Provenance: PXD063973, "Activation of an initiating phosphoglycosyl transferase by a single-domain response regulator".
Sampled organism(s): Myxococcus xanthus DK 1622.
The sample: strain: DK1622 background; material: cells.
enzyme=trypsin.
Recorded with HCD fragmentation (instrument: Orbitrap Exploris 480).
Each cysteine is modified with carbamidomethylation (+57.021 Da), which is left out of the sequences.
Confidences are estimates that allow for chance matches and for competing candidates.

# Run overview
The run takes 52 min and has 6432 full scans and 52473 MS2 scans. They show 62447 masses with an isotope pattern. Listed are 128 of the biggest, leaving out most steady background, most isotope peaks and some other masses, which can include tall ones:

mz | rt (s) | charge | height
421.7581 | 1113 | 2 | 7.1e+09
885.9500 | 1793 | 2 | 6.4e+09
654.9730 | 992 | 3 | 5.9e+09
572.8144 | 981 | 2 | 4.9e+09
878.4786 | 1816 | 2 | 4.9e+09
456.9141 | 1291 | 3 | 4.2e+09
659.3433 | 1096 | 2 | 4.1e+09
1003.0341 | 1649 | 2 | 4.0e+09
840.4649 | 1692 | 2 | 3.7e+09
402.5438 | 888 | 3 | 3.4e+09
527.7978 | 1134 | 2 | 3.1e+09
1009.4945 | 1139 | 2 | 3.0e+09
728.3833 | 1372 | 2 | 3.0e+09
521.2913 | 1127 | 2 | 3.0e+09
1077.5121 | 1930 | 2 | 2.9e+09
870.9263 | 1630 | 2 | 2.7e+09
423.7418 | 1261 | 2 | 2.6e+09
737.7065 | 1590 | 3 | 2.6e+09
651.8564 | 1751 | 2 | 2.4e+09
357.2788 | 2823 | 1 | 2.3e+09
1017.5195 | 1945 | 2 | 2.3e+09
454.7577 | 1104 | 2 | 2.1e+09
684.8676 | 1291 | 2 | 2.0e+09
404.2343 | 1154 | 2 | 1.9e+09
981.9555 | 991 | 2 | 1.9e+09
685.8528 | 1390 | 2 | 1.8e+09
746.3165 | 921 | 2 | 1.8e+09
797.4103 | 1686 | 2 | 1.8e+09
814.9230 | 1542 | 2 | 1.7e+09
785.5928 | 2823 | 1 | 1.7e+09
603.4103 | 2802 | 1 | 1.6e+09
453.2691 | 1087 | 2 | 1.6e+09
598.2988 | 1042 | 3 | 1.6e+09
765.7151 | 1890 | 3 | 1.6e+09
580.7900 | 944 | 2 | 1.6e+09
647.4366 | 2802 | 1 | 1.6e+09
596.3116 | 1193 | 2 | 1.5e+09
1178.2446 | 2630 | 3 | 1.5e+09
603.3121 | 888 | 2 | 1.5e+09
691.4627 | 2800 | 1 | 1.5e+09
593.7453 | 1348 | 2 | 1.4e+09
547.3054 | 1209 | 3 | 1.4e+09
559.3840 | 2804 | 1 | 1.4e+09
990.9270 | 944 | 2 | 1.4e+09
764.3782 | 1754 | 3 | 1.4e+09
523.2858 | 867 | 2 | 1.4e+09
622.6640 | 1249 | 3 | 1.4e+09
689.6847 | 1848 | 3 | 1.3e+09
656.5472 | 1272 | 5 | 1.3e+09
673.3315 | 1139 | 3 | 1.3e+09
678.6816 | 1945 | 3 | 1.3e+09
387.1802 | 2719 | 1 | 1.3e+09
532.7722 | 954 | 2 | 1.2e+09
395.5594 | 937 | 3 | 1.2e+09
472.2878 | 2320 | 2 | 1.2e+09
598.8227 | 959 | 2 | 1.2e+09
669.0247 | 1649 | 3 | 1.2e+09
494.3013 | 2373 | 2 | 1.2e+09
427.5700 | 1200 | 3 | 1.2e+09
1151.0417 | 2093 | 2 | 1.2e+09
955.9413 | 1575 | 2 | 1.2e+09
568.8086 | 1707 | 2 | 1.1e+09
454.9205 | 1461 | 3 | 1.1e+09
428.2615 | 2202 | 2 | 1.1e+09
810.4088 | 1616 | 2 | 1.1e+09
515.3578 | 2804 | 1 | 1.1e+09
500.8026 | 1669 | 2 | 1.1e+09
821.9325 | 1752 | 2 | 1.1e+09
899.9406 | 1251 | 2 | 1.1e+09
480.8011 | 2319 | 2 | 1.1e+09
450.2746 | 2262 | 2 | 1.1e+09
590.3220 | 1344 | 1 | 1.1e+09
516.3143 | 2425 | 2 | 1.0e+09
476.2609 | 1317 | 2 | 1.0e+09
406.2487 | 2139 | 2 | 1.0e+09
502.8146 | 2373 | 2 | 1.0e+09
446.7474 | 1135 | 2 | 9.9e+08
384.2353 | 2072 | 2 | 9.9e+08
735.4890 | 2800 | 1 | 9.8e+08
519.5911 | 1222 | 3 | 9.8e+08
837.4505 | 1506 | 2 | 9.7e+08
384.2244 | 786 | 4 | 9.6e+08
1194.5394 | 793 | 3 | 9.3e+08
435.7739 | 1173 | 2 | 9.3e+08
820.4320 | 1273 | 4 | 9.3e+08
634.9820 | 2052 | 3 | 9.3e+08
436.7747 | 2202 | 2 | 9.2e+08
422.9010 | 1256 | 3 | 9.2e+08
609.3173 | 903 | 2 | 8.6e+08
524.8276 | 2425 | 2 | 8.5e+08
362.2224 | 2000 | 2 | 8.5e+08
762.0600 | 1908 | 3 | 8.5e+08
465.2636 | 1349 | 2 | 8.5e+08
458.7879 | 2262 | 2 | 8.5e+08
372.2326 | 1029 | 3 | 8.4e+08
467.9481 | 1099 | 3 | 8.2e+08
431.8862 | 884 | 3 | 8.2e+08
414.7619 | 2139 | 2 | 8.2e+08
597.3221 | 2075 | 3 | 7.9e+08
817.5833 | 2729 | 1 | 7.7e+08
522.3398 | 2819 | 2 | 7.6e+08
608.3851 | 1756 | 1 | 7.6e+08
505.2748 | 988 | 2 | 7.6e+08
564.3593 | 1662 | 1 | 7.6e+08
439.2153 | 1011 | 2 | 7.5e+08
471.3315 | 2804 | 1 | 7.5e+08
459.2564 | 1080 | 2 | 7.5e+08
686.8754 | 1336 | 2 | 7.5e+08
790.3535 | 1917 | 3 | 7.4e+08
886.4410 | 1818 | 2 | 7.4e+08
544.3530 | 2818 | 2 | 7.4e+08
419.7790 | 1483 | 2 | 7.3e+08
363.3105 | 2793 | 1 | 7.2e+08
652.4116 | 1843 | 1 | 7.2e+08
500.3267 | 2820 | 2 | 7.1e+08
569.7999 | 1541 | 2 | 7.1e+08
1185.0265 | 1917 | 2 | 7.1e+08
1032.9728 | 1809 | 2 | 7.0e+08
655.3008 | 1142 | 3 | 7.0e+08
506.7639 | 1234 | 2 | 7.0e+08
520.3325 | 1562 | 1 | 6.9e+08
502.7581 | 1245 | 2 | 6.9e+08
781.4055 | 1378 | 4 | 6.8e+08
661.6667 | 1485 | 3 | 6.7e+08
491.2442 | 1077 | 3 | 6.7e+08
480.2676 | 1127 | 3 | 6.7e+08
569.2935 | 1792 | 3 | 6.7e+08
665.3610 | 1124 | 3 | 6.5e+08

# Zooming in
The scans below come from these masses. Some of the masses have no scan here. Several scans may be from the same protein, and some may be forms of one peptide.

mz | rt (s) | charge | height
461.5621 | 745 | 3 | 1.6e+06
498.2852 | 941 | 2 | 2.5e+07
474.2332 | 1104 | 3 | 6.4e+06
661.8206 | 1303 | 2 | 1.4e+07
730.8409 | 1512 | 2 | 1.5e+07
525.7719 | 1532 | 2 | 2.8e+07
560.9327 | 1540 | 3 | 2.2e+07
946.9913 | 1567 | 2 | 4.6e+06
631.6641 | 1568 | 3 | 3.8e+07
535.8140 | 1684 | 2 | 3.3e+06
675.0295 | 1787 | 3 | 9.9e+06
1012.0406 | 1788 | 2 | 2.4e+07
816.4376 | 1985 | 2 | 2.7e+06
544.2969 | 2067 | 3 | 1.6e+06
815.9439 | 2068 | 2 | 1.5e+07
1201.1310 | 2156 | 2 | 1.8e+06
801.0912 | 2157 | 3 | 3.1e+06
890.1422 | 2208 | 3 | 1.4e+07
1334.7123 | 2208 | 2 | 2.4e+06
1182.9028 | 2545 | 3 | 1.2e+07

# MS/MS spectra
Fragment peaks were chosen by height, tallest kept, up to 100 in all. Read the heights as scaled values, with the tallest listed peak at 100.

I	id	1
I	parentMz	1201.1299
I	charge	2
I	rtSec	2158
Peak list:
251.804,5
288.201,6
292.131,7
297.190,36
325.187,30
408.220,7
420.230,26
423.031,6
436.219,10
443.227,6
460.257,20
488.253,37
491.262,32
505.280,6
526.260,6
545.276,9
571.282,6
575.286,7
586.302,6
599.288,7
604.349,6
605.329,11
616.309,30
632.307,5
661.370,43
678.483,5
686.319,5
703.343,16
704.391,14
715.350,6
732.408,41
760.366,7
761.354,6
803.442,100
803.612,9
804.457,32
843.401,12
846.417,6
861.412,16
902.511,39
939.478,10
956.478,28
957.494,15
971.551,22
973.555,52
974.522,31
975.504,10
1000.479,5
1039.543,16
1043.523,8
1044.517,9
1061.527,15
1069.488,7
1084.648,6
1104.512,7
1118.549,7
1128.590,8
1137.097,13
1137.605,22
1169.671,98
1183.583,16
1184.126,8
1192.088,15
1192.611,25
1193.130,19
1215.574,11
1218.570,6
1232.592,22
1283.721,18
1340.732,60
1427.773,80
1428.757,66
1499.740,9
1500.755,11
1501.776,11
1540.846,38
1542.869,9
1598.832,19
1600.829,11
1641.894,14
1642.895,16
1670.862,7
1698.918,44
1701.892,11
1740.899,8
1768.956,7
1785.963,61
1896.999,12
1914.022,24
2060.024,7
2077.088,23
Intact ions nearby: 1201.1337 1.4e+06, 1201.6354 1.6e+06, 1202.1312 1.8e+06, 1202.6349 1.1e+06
Best match: AGPVYQSGTLSGNPVAVAAGLACLK, secure, 99%
Peak annotations:
292.13 internal-YQ
297.19 a(4)
325.19 b(4)
420.23 y(3)
460.26 a(5)
488.25 b(5)
491.26 y(4)
575.29 internal-PVYQS
599.29 b(6)-NH3
604.35 y(5)
616.31 b(6)
632.31 internal-PVYQSG
661.37 y(6)
686.32 b(7)-NH3
703.34 b(7)
732.41 y(7)
760.37 b(8)
803.44 y(8)
843.40 b(9)-H2O
861.41 b(9)
902.51 y(9)
956.48 b(10)-H2O
957.49 y(20)(2+)
973.56 y(10)
1043.52 b(11)-H2O
1044.52 b(11)-NH3
1061.53 b(11)
1118.55 b(12)
1128.59 y(23)-NH3(2+)
1137.10 y(23)(2+)
1137.61 y(23)(2+) iso1
1169.67 y(12)
1192.61 precursor-NH3(2+)
1215.57 b(13)-NH3
1232.59 b(13)
1283.72 y(13)
1340.73 y(14)
1427.77 y(15)
1499.74 b(16)
1500.76 b(16) iso1
1540.85 y(16)
1598.83 b(17)
1641.89 y(17)
1642.90 y(17) iso1
1698.92 y(18)
1740.90 b(19)
1768.96 y(19)-NH3
1785.96 y(19)
1897.00 y(20)-NH3
1914.02 y(20)
2060.02 y(21)-NH3
2077.09 y(21)

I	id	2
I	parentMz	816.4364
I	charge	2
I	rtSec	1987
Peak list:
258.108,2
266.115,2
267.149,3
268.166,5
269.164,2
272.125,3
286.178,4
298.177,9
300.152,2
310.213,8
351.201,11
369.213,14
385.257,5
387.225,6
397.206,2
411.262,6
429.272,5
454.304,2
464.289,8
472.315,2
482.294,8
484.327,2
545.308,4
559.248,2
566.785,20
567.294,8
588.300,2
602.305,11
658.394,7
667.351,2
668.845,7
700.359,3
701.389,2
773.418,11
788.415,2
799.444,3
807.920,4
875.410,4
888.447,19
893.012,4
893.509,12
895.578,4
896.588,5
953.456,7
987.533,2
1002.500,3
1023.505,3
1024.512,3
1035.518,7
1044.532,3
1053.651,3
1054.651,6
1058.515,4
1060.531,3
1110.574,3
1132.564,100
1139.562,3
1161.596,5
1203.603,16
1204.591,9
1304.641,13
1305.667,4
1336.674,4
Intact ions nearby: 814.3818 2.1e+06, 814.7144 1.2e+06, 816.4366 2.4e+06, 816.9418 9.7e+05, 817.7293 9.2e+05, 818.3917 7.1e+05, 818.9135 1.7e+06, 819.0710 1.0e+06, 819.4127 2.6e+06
Best match: LTLTAPFN(+0.98)DLAAVER, secure, 99%
Peak annotations:
268.17 internal-LTA-H2O
286.18 internal-LTA
310.21 b(3)-H2O
387.23 internal-TLTA
411.26 b(4)-H2O
429.27 b(4)
482.29 b(5)-H2O
545.31 y(5)
566.79 y(10)(2+)
602.31 y(11)(2+)
658.39 y(6)
700.36 y(13)-H2O(2+)
773.42 y(7)
807.92 precursor-NH3(2+)
888.45 y(8)
1035.52 y(9)
1132.56 y(10)
1203.60 y(11)
1304.64 y(12)

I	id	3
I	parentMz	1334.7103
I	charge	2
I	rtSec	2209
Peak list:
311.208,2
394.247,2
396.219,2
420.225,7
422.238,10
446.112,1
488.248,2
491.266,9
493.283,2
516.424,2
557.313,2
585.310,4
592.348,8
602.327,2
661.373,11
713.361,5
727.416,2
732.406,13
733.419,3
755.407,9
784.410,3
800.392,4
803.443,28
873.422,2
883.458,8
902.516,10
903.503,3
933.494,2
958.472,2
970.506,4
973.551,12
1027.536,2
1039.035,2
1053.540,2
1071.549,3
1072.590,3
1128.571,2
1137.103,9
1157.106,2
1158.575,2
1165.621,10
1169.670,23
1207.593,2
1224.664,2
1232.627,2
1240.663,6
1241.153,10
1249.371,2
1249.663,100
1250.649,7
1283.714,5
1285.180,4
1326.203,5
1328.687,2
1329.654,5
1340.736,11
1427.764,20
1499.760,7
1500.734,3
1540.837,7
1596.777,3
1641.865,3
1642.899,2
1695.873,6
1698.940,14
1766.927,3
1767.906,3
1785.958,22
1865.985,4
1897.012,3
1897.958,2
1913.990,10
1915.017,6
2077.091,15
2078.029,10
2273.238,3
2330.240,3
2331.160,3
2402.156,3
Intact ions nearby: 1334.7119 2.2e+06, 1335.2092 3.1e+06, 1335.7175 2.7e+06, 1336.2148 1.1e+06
Relative to scan 1, this peptide measures about 267.16 Da heavier. Shared peaks include scan 1's y(14), y(15), y(16), y(18), y(19), y(20), y(21) and y(23)(2+). Moved by the same mass: scan 1's b(4) to 592.35 (b(7) here), b(5) to 755.41 (b(8) here), b(6) to 883.46 (b(9) here), b(7) to 970.51 (b(10) here), b(8) to 1027.54 (b(11) here).
Best match: VAPAGPVYQSGTLSGNPVAVAAGLACLK, secure, 99%
Peak annotations:
396.22 b(5)
420.23 y(3)
422.24 internal-PAGPV
488.25 internal-PVYQ
491.27 y(4)
493.28 b(6)
592.35 b(7)
661.37 y(6)
727.42 a(8)
732.41 y(7)
755.41 b(8)
803.44 y(8)
883.46 b(9)
902.52 y(9)
970.51 b(10)
973.55 y(10)
1027.54 b(11)
1039.04 y(21)(2+)
1128.57 b(12)
1137.10 y(23)(2+)
1157.11 y(24)-NH3(2+)
1165.62 y(24)(2+)
1169.67 y(12)
1240.66 y(26)-H2O(2+)
1241.15 y(26)-NH3(2+)
1249.66 y(26)(2+)
1283.71 y(13)
1285.18 y(27)(2+)
1326.20 precursor-NH3(2+)
1328.69 b(14)
1340.74 y(14)
1427.76 y(15)
1499.76 b(16)
1540.84 y(16)
1596.78 b(17)
1695.87 b(18)
1698.94 y(18)
1766.93 b(19)
1785.96 y(19)
1865.99 b(20)
1897.01 y(20)-NH3
1913.99 y(20)
2077.09 y(21)
2273.24 y(23)
2330.24 y(24)

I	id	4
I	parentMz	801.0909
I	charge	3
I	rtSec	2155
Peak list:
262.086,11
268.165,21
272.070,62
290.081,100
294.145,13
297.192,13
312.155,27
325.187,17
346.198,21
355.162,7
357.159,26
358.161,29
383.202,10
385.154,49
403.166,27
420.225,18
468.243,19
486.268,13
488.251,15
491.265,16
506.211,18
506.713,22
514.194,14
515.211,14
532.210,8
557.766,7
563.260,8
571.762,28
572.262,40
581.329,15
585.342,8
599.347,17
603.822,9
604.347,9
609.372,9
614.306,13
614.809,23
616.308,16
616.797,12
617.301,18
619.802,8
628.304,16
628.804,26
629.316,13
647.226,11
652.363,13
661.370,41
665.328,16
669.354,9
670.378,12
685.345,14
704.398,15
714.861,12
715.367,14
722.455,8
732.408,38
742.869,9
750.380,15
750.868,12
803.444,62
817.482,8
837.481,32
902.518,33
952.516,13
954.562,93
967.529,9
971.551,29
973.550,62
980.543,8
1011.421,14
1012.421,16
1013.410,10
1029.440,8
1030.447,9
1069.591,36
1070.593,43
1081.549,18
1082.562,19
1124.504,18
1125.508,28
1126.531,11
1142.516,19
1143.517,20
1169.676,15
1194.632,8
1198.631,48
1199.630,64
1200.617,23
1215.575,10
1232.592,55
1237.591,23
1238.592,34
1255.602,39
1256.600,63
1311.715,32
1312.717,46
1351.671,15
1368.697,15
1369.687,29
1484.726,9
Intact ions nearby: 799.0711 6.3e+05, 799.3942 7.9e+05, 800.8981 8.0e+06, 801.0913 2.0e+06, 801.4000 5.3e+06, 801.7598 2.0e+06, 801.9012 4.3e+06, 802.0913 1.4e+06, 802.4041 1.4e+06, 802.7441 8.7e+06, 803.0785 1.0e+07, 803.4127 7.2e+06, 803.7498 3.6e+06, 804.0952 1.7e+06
Same neutral mass as scan 1, in a different charge state and at about the same time. Recurring here: that scan's y(4), y(5), y(6), y(7), y(8), y(9), y(10) and y(12).
Best match: AGPVYQSGTLSGNPVAVAAGLACLK, secure, 99%
Peak annotations:
297.19 a(4)
325.19 b(4)
420.23 y(3)
488.25 b(5)
491.27 y(4)
585.34 y(12)(2+)
604.35 y(5)
616.31 b(6)
661.37 y(6)
732.41 y(7)
803.44 y(8)
902.52 y(9)
973.55 y(10)
1169.68 y(12)
1215.58 b(13)-NH3
1232.59 b(13)

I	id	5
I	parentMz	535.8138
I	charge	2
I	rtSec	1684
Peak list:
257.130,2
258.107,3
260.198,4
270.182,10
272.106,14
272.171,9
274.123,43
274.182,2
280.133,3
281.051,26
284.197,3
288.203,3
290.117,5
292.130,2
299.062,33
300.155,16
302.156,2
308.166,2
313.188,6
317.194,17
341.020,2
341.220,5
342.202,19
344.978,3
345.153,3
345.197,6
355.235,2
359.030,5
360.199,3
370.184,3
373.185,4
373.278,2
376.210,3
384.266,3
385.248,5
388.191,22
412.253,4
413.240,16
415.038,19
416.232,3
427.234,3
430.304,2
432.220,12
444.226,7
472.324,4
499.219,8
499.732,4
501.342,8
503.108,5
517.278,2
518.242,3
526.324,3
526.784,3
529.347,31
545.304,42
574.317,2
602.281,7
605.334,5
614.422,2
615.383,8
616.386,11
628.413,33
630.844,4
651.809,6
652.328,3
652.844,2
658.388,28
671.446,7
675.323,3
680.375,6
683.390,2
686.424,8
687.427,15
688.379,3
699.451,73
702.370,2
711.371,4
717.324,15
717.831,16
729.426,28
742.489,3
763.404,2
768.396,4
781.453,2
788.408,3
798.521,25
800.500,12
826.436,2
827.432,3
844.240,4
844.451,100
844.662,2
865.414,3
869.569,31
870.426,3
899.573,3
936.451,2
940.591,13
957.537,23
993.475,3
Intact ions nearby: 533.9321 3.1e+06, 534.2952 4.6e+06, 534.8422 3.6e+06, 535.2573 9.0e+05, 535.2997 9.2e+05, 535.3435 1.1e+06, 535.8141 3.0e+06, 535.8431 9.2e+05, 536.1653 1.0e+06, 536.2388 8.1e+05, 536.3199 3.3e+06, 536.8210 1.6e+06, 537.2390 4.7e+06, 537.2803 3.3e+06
Best match: ILDAIIDAAR, secure, 99%
Peak annotations:
258.11 internal-DAA
300.16 internal-LDA
317.19 y(3)
342.20 b(3)
385.25 a(4)
413.24 b(4)
432.22 y(4)
526.32 b(5)
545.30 y(5)
658.39 y(6)
729.43 y(7)
826.44 y(8)-H2O
827.43 y(8)-NH3
844.45 y(8)
957.54 y(9)

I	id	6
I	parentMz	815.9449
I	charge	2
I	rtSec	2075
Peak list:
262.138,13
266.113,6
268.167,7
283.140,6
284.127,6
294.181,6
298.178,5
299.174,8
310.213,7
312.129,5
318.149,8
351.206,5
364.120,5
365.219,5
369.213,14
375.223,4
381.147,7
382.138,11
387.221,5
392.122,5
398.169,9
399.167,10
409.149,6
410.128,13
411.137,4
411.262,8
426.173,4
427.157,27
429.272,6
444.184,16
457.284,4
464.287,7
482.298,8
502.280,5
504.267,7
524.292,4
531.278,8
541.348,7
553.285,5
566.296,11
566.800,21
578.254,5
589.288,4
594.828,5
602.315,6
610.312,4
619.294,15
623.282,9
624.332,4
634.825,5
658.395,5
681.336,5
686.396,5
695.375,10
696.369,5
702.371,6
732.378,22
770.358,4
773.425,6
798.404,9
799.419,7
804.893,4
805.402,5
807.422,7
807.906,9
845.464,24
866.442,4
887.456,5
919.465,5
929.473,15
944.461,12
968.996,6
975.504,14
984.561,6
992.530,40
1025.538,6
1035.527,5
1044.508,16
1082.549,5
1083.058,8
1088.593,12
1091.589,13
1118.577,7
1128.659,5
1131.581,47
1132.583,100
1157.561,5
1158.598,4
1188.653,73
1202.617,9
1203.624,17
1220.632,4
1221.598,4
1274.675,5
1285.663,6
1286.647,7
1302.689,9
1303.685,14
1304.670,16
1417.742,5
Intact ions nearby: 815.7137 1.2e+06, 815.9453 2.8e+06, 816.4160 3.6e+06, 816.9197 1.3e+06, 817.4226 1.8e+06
Relative to scan 2, this peptide measures about 0.98 Da lighter. Recurring here: scan 2's b(4), y(6) and y(7). Shifted by that mass, divided by the ion's charge: scan 2's y(8) to 887.46, y(10) to 1131.58, y(10)(2+) to 566.30, y(11) to 1202.62, y(12) to 1303.69.
Best match: LTLTAPFNDLAAVER, probable, 90%
Peak annotations:
310.21 b(3)-H2O
411.26 b(4)-H2O
429.27 b(4)
482.30 b(5)-H2O
566.30 y(10)(2+)
658.40 y(6)
773.43 y(7)
807.42 precursor-NH3(2+)
887.46 y(8)
1131.58 y(10)
1202.62 y(11)
1285.66 y(12)-H2O
1286.65 y(12)-NH3
1303.69 y(12)
Apparently also in the isolation window: NPADLVIDHSVQIDSFATSAAFK (3+), giving b(3) 283.14, y(2) 294.18, y(3) 365.22, b(4) 398.17, y(7) 695.38, y(9) 929.47, y(10) 1044.51

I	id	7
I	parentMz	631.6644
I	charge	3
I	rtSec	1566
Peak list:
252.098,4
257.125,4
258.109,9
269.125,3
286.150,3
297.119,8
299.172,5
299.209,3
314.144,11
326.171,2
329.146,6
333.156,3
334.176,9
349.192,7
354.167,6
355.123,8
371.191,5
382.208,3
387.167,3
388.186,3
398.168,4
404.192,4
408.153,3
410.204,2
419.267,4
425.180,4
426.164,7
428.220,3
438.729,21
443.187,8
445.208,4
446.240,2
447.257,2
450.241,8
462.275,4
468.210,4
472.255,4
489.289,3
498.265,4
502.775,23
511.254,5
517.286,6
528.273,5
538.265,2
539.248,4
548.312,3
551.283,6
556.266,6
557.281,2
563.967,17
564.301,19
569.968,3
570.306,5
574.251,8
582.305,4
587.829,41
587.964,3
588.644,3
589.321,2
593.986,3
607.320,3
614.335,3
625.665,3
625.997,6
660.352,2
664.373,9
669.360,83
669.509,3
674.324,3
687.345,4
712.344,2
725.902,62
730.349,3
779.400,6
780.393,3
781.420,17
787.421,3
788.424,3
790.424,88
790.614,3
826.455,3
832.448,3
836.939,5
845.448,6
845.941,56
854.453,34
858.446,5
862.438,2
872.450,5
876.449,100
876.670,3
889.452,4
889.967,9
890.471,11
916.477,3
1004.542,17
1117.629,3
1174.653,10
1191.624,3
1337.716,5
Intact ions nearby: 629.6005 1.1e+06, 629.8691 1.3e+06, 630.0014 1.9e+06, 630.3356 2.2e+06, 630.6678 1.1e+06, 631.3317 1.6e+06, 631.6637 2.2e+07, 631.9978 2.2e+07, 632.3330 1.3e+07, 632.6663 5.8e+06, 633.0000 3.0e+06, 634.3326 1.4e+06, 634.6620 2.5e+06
Best match: GGAQELYGLKPDLTTMAK, secure, 99%
Peak annotations:
257.13 internal-GAQ
258.11 internal-QE
286.15 a(4)
297.12 b(4)-NH3
299.21 internal-GLK
314.14 b(4)
326.17 internal-PDL
329.15 internal-AQE
334.18 internal-LYG
349.19 y(3)
371.19 internal-QEL
425.18 b(5)-H2O
426.16 b(5)-NH3
438.73 y(8)(2+)
443.19 b(5)
447.26 internal-LYGL
450.24 y(4)
502.78 y(9)(2+)
538.27 b(6)-H2O
539.25 b(6)-NH3
551.28 y(5)
556.27 b(6)
569.97 y(15)(3+)
570.31 y(15)(3+) iso1
587.83 y(11)(2+)
625.67 precursor-H2O(3+)
626.00 precursor-NH3(3+)
660.35 y(12)-H2O(2+)
664.37 y(6)
669.36 y(12)(2+)
725.90 y(13)(2+)
779.40 y(7)
781.42 y(14)-H2O(2+)
790.42 y(14)(2+)
845.45 y(15)-H2O(2+)
845.94 y(15)-NH3(2+)
854.45 y(15)(2+)
858.45 y(8)-H2O
876.45 y(8)
889.45 b(9)
889.97 y(16)(2+)
890.47 y(16)(2+) iso1
1004.54 y(9)
1117.63 y(10)
1174.65 y(11)
1337.72 y(12)

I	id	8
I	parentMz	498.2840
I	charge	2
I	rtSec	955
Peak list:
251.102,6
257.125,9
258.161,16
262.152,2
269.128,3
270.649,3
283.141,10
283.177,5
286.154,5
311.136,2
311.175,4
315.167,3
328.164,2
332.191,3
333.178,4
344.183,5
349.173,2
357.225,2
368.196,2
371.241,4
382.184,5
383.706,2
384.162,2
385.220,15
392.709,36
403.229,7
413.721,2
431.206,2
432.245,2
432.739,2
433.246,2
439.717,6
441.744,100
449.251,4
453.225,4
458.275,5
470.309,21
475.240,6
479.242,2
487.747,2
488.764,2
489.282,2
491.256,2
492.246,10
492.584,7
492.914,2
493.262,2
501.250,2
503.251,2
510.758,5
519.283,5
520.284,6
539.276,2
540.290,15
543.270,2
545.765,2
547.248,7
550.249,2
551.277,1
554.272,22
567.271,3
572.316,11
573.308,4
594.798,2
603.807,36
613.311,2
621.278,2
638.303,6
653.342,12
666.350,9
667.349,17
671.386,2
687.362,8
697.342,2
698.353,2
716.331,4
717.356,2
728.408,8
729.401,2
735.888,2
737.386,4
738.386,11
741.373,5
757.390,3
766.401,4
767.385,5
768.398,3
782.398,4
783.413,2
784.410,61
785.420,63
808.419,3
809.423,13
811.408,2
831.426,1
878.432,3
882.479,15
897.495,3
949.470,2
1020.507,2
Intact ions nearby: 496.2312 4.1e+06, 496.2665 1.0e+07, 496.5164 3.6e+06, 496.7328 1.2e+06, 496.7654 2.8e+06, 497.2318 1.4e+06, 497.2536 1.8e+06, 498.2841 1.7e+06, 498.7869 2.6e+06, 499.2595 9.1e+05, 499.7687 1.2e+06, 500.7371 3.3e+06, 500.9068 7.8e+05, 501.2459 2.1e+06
Best match: IPGGVNSPVR, secure, 99%
Peak annotations:
328.16 internal-GGVN
371.24 y(3)
432.74 y(9)-H2O(2+)
441.74 y(9)(2+)
458.28 y(4)
489.28 precursor-H2O(2+)
520.28 b(6)-H2O
572.32 y(5)
671.39 y(6)
728.41 y(7)
768.40 y(8)-NH3
785.42 y(8)
882.48 y(9)

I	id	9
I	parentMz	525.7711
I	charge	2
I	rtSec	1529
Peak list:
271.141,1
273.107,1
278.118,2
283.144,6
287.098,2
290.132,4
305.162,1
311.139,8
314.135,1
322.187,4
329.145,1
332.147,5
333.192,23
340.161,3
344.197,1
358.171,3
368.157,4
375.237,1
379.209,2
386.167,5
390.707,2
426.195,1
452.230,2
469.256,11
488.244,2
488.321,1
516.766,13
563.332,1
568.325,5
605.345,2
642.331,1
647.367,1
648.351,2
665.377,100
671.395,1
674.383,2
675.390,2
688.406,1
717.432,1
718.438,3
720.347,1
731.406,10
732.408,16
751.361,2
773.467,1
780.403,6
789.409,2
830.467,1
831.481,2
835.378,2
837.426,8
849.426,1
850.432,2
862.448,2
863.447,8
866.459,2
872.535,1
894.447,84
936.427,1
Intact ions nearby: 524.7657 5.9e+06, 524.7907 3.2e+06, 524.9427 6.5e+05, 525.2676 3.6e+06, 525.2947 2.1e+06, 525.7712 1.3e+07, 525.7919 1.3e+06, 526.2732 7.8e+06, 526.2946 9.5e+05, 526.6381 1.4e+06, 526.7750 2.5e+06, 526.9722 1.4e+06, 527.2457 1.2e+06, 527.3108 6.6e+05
Best match: GVGGDPVFFR, secure, 99%
Peak annotations:
271.14 b(4)
305.16 y(2)-NH3
322.19 y(2)
329.15 internal-VGGD
333.19 y(5)(2+)
344.20 internal-PVF
358.17 a(5)
368.16 b(5)-H2O
386.17 b(5)
390.71 y(6)(2+)
452.23 y(3)-NH3
469.26 y(3)
516.77 precursor-H2O(2+)
568.33 y(4)
648.35 y(5)-NH3
665.38 y(5)
780.40 y(6)
837.43 y(7)
894.45 y(8)

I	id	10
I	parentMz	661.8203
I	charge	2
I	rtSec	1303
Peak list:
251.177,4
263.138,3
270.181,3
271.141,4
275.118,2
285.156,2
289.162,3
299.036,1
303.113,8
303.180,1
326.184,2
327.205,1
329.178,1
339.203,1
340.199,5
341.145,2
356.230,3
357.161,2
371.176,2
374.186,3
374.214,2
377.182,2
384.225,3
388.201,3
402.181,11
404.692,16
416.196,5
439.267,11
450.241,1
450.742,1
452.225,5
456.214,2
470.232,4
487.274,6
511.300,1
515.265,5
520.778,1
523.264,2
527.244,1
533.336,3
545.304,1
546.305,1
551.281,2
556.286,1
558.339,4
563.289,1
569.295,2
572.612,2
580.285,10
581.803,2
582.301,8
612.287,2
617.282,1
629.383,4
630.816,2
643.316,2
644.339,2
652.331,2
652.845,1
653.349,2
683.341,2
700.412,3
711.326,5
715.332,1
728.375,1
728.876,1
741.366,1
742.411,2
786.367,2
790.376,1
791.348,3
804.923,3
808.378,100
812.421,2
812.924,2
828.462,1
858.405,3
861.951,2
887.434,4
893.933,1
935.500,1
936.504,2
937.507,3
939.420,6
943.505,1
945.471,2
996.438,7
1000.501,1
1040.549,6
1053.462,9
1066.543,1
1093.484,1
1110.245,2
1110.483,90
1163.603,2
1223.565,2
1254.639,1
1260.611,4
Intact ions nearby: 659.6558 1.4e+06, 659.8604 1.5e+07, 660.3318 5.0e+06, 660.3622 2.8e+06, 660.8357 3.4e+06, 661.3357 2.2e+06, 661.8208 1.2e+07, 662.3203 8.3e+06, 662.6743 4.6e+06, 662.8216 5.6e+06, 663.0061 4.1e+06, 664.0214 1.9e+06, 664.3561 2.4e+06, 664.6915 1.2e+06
Best match: VIGGGMPMGAYGGR, secure, 99%
Peak annotations:
270.18 b(3)
285.16 internal-IGGG
289.16 y(3)
303.11 internal-GGGM
327.21 b(4)
356.23 a(5)
357.16 internal-PMGA
384.23 b(5)
404.69 y(8)(2+)
452.23 y(4)
487.27 a(6)
515.27 b(6)
523.26 y(5)
580.29 y(6)
612.29 y(13)(2+)
711.33 y(7)
791.35 y(8)-NH3
808.38 y(8)
939.42 y(9)
996.44 y(10)
1053.46 y(11)
1110.48 y(12)
1223.57 y(13)
Apparently also in the isolation window: VVAPATADPYLTATCAAHR (3+), giving y(6) 715.33, y(7) 786.37, y(9) 1000.50, y(11) 1260.61

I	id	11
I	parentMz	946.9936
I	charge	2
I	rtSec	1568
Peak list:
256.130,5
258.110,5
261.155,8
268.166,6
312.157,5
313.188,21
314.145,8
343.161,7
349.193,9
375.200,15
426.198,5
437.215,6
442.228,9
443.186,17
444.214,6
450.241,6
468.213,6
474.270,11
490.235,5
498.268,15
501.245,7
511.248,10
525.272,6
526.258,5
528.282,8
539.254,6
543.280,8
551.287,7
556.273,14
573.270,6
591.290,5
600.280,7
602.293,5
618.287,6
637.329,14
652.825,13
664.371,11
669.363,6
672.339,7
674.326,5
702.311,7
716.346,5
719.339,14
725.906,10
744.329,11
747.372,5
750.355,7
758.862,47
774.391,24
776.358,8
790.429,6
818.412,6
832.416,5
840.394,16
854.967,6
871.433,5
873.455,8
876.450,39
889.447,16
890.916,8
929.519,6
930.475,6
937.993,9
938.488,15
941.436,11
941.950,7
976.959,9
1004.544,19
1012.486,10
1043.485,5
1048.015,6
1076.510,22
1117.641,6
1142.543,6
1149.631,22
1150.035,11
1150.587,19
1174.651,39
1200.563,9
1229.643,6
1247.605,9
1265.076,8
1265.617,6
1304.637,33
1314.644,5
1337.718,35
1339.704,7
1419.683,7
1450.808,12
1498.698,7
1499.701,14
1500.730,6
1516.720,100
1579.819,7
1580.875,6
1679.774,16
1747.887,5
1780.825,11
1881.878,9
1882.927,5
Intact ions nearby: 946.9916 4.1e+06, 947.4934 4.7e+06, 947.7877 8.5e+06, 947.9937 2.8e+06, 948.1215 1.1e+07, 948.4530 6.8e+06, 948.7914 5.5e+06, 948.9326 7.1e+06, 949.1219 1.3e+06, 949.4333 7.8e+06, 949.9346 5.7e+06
Same neutral mass as scan 7, in a different charge state and at about the same time. Shared peaks include that scan's y(8), y(9), y(10), y(11), y(12), y(12)(2+), y(13)(2+) and y(14)(2+).
Best match: GGAQELYGLKPDLTTMAK, secure, 99%
Peak annotations:
314.15 b(4)
349.19 y(3)
442.23 internal-AQEL
443.19 b(5)
450.24 y(4)
528.28 a(6)
539.25 b(6)-NH3
551.29 y(5)
556.27 b(6)
664.37 y(6)
669.36 y(12)(2+)
702.31 b(7)-NH3
719.34 b(7)
725.91 y(13)(2+)
776.36 b(8)
790.43 y(14)(2+)
871.43 b(9)-H2O
876.45 y(8)
889.45 b(9)
937.99 precursor-H2O(2+)
938.49 precursor-NH3(2+)
1004.54 y(9)
1117.64 y(10)
1174.65 y(11)
1337.72 y(12)
1450.81 y(13)
1579.82 y(14)

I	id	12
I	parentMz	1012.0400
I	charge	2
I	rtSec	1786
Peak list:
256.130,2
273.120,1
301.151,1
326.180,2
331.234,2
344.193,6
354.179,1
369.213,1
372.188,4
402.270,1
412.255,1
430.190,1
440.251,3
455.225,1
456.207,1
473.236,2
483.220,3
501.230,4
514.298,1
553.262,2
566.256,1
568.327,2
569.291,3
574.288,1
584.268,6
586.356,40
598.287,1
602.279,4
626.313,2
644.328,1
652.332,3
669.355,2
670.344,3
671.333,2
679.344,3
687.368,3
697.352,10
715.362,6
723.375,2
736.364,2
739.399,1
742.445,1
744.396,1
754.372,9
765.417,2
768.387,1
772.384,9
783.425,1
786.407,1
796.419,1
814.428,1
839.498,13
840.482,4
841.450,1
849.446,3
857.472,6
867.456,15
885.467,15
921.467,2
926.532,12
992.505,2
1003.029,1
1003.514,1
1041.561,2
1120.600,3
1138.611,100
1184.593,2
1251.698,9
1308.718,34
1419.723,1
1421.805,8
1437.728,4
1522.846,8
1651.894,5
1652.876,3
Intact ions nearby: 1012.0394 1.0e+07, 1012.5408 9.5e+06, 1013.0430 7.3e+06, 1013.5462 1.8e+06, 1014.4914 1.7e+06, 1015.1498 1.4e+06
Best match: AGSGVETLGLPDSPGVPSALAK, secure, 99%
Peak annotations:
256.13 internal-PSA
273.12 b(4)
301.15 internal-GSGV
331.23 y(3)
344.19 a(5)
354.18 b(5)-H2O
369.21 internal-PSAL
372.19 b(5)
402.27 y(4)
440.25 internal-PSALA
473.24 a(6)
483.22 b(6)-H2O
501.23 b(6)
553.26 internal-PDSPGV
574.29 a(7)
584.27 b(7)-H2O
586.36 y(6)
602.28 b(7)
687.37 a(8)
697.35 b(8)-H2O
715.36 b(8)
742.45 y(8)
754.37 b(9)-H2O
772.38 b(9)
839.50 y(9)
857.47 a(10)
867.46 b(10)-H2O
885.47 b(10)
926.53 y(10)
1003.03 precursor-H2O(2+)
1041.56 y(11)
1120.60 y(12)-H2O
1138.61 y(12)
1251.70 y(13)
1308.72 y(14)
1419.72 b(16)-H2O
1421.81 y(15)
1437.73 b(16)
1522.85 y(16)
1651.89 y(17)

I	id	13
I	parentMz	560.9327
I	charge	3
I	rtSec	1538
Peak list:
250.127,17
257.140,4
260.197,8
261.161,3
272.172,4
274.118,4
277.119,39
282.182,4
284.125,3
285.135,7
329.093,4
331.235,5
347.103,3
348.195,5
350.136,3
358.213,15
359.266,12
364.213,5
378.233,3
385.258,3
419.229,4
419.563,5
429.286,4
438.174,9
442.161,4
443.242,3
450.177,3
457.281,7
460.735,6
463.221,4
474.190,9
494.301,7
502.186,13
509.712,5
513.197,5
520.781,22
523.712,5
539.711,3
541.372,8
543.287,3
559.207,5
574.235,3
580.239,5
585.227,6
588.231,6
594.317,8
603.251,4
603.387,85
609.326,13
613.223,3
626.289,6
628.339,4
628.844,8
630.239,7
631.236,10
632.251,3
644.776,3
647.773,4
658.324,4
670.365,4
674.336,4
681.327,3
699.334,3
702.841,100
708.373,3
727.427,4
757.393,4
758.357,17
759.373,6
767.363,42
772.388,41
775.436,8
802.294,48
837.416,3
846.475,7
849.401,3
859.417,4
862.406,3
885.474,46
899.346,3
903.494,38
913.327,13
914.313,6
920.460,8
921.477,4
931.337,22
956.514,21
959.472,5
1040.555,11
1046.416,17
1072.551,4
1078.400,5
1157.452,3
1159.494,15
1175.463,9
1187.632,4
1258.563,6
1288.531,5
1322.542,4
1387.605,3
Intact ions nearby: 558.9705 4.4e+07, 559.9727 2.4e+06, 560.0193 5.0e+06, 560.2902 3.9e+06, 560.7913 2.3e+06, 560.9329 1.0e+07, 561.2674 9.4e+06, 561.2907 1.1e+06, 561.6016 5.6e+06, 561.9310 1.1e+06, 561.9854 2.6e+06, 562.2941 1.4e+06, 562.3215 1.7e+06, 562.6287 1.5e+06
Best match: FEGCFHGAGDPFLVK, secure, 99%
Peak annotations:
257.14 internal-FH-CO
261.16 internal-FL
277.12 b(2)
285.14 internal-FH
329.09 internal-EGC-H2O
347.10 internal-EGC
358.21 internal-PFL
359.27 y(3)
443.24 y(9)-H2O(2+)
457.28 internal-PFLV
502.19 internal-GCFH
520.78 y(10)(2+)
539.71 b(10)(2+)
588.23 b(11)(2+)
594.32 y(11)(2+)
603.39 y(5)
674.34 y(12)(2+)
702.84 y(13)(2+)
758.36 y(14)-H2O(2+)
767.36 y(14)(2+)
775.44 y(7)
846.48 y(8)
903.49 y(9)
1040.56 y(10)
1078.40 b(10)
1157.45 b(11)-H2O
1175.46 b(11)
1187.63 y(11)
1322.54 b(12)
Apparently also in the isolation window: YAIYDYALK (2+), giving y(2) 260.20, y(3) 331.24, b(3) 348.20, y(4) 494.30, y(5) 609.33, y(6) 772.39, y(7) 885.47, y(8) 956.51

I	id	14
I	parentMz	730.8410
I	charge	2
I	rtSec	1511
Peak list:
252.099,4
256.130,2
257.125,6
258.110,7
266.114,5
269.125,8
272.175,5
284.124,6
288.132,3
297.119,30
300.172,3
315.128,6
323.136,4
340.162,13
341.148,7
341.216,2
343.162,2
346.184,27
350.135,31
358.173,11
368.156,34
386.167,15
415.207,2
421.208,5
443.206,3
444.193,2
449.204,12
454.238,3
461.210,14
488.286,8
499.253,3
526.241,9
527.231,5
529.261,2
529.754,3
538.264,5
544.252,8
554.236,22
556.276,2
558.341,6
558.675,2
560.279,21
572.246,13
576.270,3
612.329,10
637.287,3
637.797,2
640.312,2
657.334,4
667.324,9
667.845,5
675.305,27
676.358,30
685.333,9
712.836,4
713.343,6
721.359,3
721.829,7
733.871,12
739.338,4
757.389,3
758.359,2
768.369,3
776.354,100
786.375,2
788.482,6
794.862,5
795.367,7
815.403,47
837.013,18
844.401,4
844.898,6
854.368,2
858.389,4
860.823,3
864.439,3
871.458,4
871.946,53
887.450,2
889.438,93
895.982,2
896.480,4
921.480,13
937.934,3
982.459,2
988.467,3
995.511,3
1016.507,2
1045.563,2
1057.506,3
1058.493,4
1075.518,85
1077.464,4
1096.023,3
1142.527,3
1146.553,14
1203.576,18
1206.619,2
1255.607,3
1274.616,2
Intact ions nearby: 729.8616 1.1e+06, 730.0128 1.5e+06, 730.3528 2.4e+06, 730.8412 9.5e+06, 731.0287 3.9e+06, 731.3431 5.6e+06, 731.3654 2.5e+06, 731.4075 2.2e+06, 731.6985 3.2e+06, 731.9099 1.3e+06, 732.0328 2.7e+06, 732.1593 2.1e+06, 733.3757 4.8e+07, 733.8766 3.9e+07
Best match: EGAGAWLTDVDGNR, secure, 99%
Peak annotations:
257.13 internal-GAGA
258.11 b(3)
272.18 internal-WL-CO
297.12 b(4)-H2O
300.17 internal-WL
315.13 b(4)
346.18 y(3)
358.17 a(5)
368.16 b(5)-H2O
386.17 b(5)
461.21 y(4)
529.26 y(9)-H2O(2+)
529.75 y(9)-NH3(2+)
538.26 y(9)(2+)
544.25 a(6)
554.24 b(6)-H2O
560.28 y(5)
572.25 b(6)
657.33 a(7)
667.32 b(7)-H2O
675.31 y(6)
685.33 b(7)
768.37 b(8)-H2O
776.35 y(7)
786.38 b(8)
889.44 y(8)
982.46 b(10)-H2O
1057.51 y(9)-H2O
1058.49 y(9)-NH3
1075.52 y(9)
1146.55 y(10)
1203.58 y(11)
1274.62 y(12)

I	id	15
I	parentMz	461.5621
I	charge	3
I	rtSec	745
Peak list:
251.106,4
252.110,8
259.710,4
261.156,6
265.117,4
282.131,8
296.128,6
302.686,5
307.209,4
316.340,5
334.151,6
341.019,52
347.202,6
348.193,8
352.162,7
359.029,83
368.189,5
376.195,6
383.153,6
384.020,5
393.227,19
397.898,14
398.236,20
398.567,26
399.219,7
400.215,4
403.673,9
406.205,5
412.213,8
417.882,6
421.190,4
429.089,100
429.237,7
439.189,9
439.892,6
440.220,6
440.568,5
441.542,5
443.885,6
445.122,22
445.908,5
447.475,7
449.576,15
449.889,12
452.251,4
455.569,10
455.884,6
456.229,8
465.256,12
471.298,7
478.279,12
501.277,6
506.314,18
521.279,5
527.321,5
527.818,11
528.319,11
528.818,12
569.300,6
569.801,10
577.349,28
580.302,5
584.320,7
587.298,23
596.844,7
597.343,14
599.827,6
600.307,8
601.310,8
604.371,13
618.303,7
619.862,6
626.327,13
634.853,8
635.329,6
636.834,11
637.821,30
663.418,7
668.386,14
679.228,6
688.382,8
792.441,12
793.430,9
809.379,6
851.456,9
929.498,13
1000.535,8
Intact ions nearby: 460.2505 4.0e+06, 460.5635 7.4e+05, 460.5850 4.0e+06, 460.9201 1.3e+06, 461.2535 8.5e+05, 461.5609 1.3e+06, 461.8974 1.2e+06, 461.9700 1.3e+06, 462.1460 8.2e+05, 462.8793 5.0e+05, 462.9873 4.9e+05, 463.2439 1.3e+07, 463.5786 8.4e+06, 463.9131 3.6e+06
Best match: MNHAHSQALFAR, secure, 99%
Peak annotations:
296.13 b(5)(2+)
376.20 y(3)-NH3
383.15 b(3)
393.23 y(3)
403.67 b(7)(2+)
417.88 y(11)(3+)
439.19 b(8)(2+)
455.57 precursor-H2O(3+)
455.88 precursor-NH3(3+)
465.26 y(8)(2+)
506.31 y(4)
569.30 y(10)(2+)
577.35 y(5)
626.33 y(11)(2+)
688.38 y(6)-NH3
792.44 y(7)
929.50 y(8)
1000.54 y(9)

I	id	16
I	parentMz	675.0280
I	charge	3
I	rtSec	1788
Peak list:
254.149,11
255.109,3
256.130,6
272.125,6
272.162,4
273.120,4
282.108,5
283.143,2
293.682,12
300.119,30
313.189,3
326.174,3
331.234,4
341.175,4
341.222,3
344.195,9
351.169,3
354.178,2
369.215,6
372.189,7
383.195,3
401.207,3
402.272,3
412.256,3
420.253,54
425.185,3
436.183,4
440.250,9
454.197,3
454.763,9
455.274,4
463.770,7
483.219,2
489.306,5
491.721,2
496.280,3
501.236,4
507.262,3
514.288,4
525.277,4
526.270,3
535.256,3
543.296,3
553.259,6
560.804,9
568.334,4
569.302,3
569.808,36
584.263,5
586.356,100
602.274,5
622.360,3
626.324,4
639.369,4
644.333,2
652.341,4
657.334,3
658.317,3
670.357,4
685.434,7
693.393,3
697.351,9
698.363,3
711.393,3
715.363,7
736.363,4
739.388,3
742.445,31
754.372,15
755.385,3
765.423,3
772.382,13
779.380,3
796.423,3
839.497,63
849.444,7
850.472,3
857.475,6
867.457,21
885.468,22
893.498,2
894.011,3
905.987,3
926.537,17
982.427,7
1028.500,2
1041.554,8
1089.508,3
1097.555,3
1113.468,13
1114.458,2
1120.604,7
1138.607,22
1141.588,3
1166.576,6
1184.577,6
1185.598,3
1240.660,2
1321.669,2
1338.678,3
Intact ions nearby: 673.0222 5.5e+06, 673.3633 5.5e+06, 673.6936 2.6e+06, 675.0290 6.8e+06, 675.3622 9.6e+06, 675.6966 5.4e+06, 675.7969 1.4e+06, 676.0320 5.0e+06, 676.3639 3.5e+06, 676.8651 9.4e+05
Same neutral mass as scan 12, in a different charge state and at about the same time. Recurring here: scan 12's y(3), y(4), y(6), y(8), y(9), y(10), y(11) and y(12).
Best match: AGSGVETLGLPDSPGVPSALAK, secure, 99%
Peak annotations:
254.15 internal-PGV
255.11 b(4)-H2O
256.13 internal-PSA
272.16 internal-TLG
273.12 b(4)
282.11 internal-PDS-H2O
293.68 y(6)(2+)
300.12 internal-PDS
326.17 internal-LPD
331.23 y(3)
344.20 a(5)
354.18 b(5)-H2O
369.22 internal-PSAL
372.19 b(5)
383.20 internal-GLPD
402.27 y(4)
420.25 y(9)(2+)
440.25 internal-PSALA
454.20 internal-PDSPG
454.76 y(10)-H2O(2+)
463.77 y(10)(2+)
483.22 b(6)-H2O
489.31 y(5)
501.24 b(6)
553.26 internal-PDSPGV
560.80 y(12)-H2O(2+)
569.81 y(12)(2+)
584.26 b(7)-H2O
586.36 y(6)
602.27 b(7)
685.43 y(7)
697.35 b(8)-H2O
711.39 y(15)(2+)
715.36 b(8)
742.45 y(8)
754.37 b(9)-H2O
772.38 b(9)
839.50 y(9)
857.48 a(10)
867.46 b(10)-H2O
885.47 b(10)
926.54 y(10)
1041.55 y(11)
1097.56 b(12)
1120.60 y(12)-H2O
1138.61 y(12)
1166.58 b(13)-H2O
1184.58 b(13)

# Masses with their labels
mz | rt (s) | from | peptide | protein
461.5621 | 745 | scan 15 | MNHAHSQALFAR | hemL
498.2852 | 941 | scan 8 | IPGGVNSPVR | hemL
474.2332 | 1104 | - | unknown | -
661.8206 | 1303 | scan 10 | VIGGGMPMGAYGGR | hemL
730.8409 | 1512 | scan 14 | EGAGAWLTDVDGNR | hemL
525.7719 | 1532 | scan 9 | GVGGDPVFFR | hemL
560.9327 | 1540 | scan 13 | FEGCFHGAGDPFLVK | hemL
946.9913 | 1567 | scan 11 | GGAQELYGLKPDLTTMAK | hemL
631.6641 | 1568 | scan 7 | GGAQELYGLKPDLTTMAK | hemL
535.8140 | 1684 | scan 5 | ILDAIIDAAR | hemL
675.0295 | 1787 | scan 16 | AGSGVETLGLPDSPGVPSALAK | hemL
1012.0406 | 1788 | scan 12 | AGSGVETLGLPDSPGVPSALAK | hemL
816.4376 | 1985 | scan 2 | LTLTAPFN(+0.98)DLAAVER | hemL
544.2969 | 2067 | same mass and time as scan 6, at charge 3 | LTLTAPFNDLAAVER | hemL
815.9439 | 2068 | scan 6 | LTLTAPFNDLAAVER | hemL
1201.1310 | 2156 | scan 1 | AGPVYQSGTLSGNPVAVAAGLACLK | hemL
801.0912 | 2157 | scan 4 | AGPVYQSGTLSGNPVAVAAGLACLK | hemL
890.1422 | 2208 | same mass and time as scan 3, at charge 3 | VAPAGPVYQSGTLSGNPVAVAAGLACLK | hemL
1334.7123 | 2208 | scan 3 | VAPAGPVYQSGTLSGNPVAVAAGLACLK | hemL
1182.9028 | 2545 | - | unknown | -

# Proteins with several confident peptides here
- Scans 1, 2, 3, 4, 5, 6, 7, 8, 9, 10, 11, 12, 13, 14, 15 and 16: 12 peptides of Glutamate-1-semialdehyde 2,1-aminomutase (hemL, Q1DFA7). These scans cover residues 1-12, 17-26, 30-53, 73-82, 140-191, 250-281 and 288-315 of its 431 residues.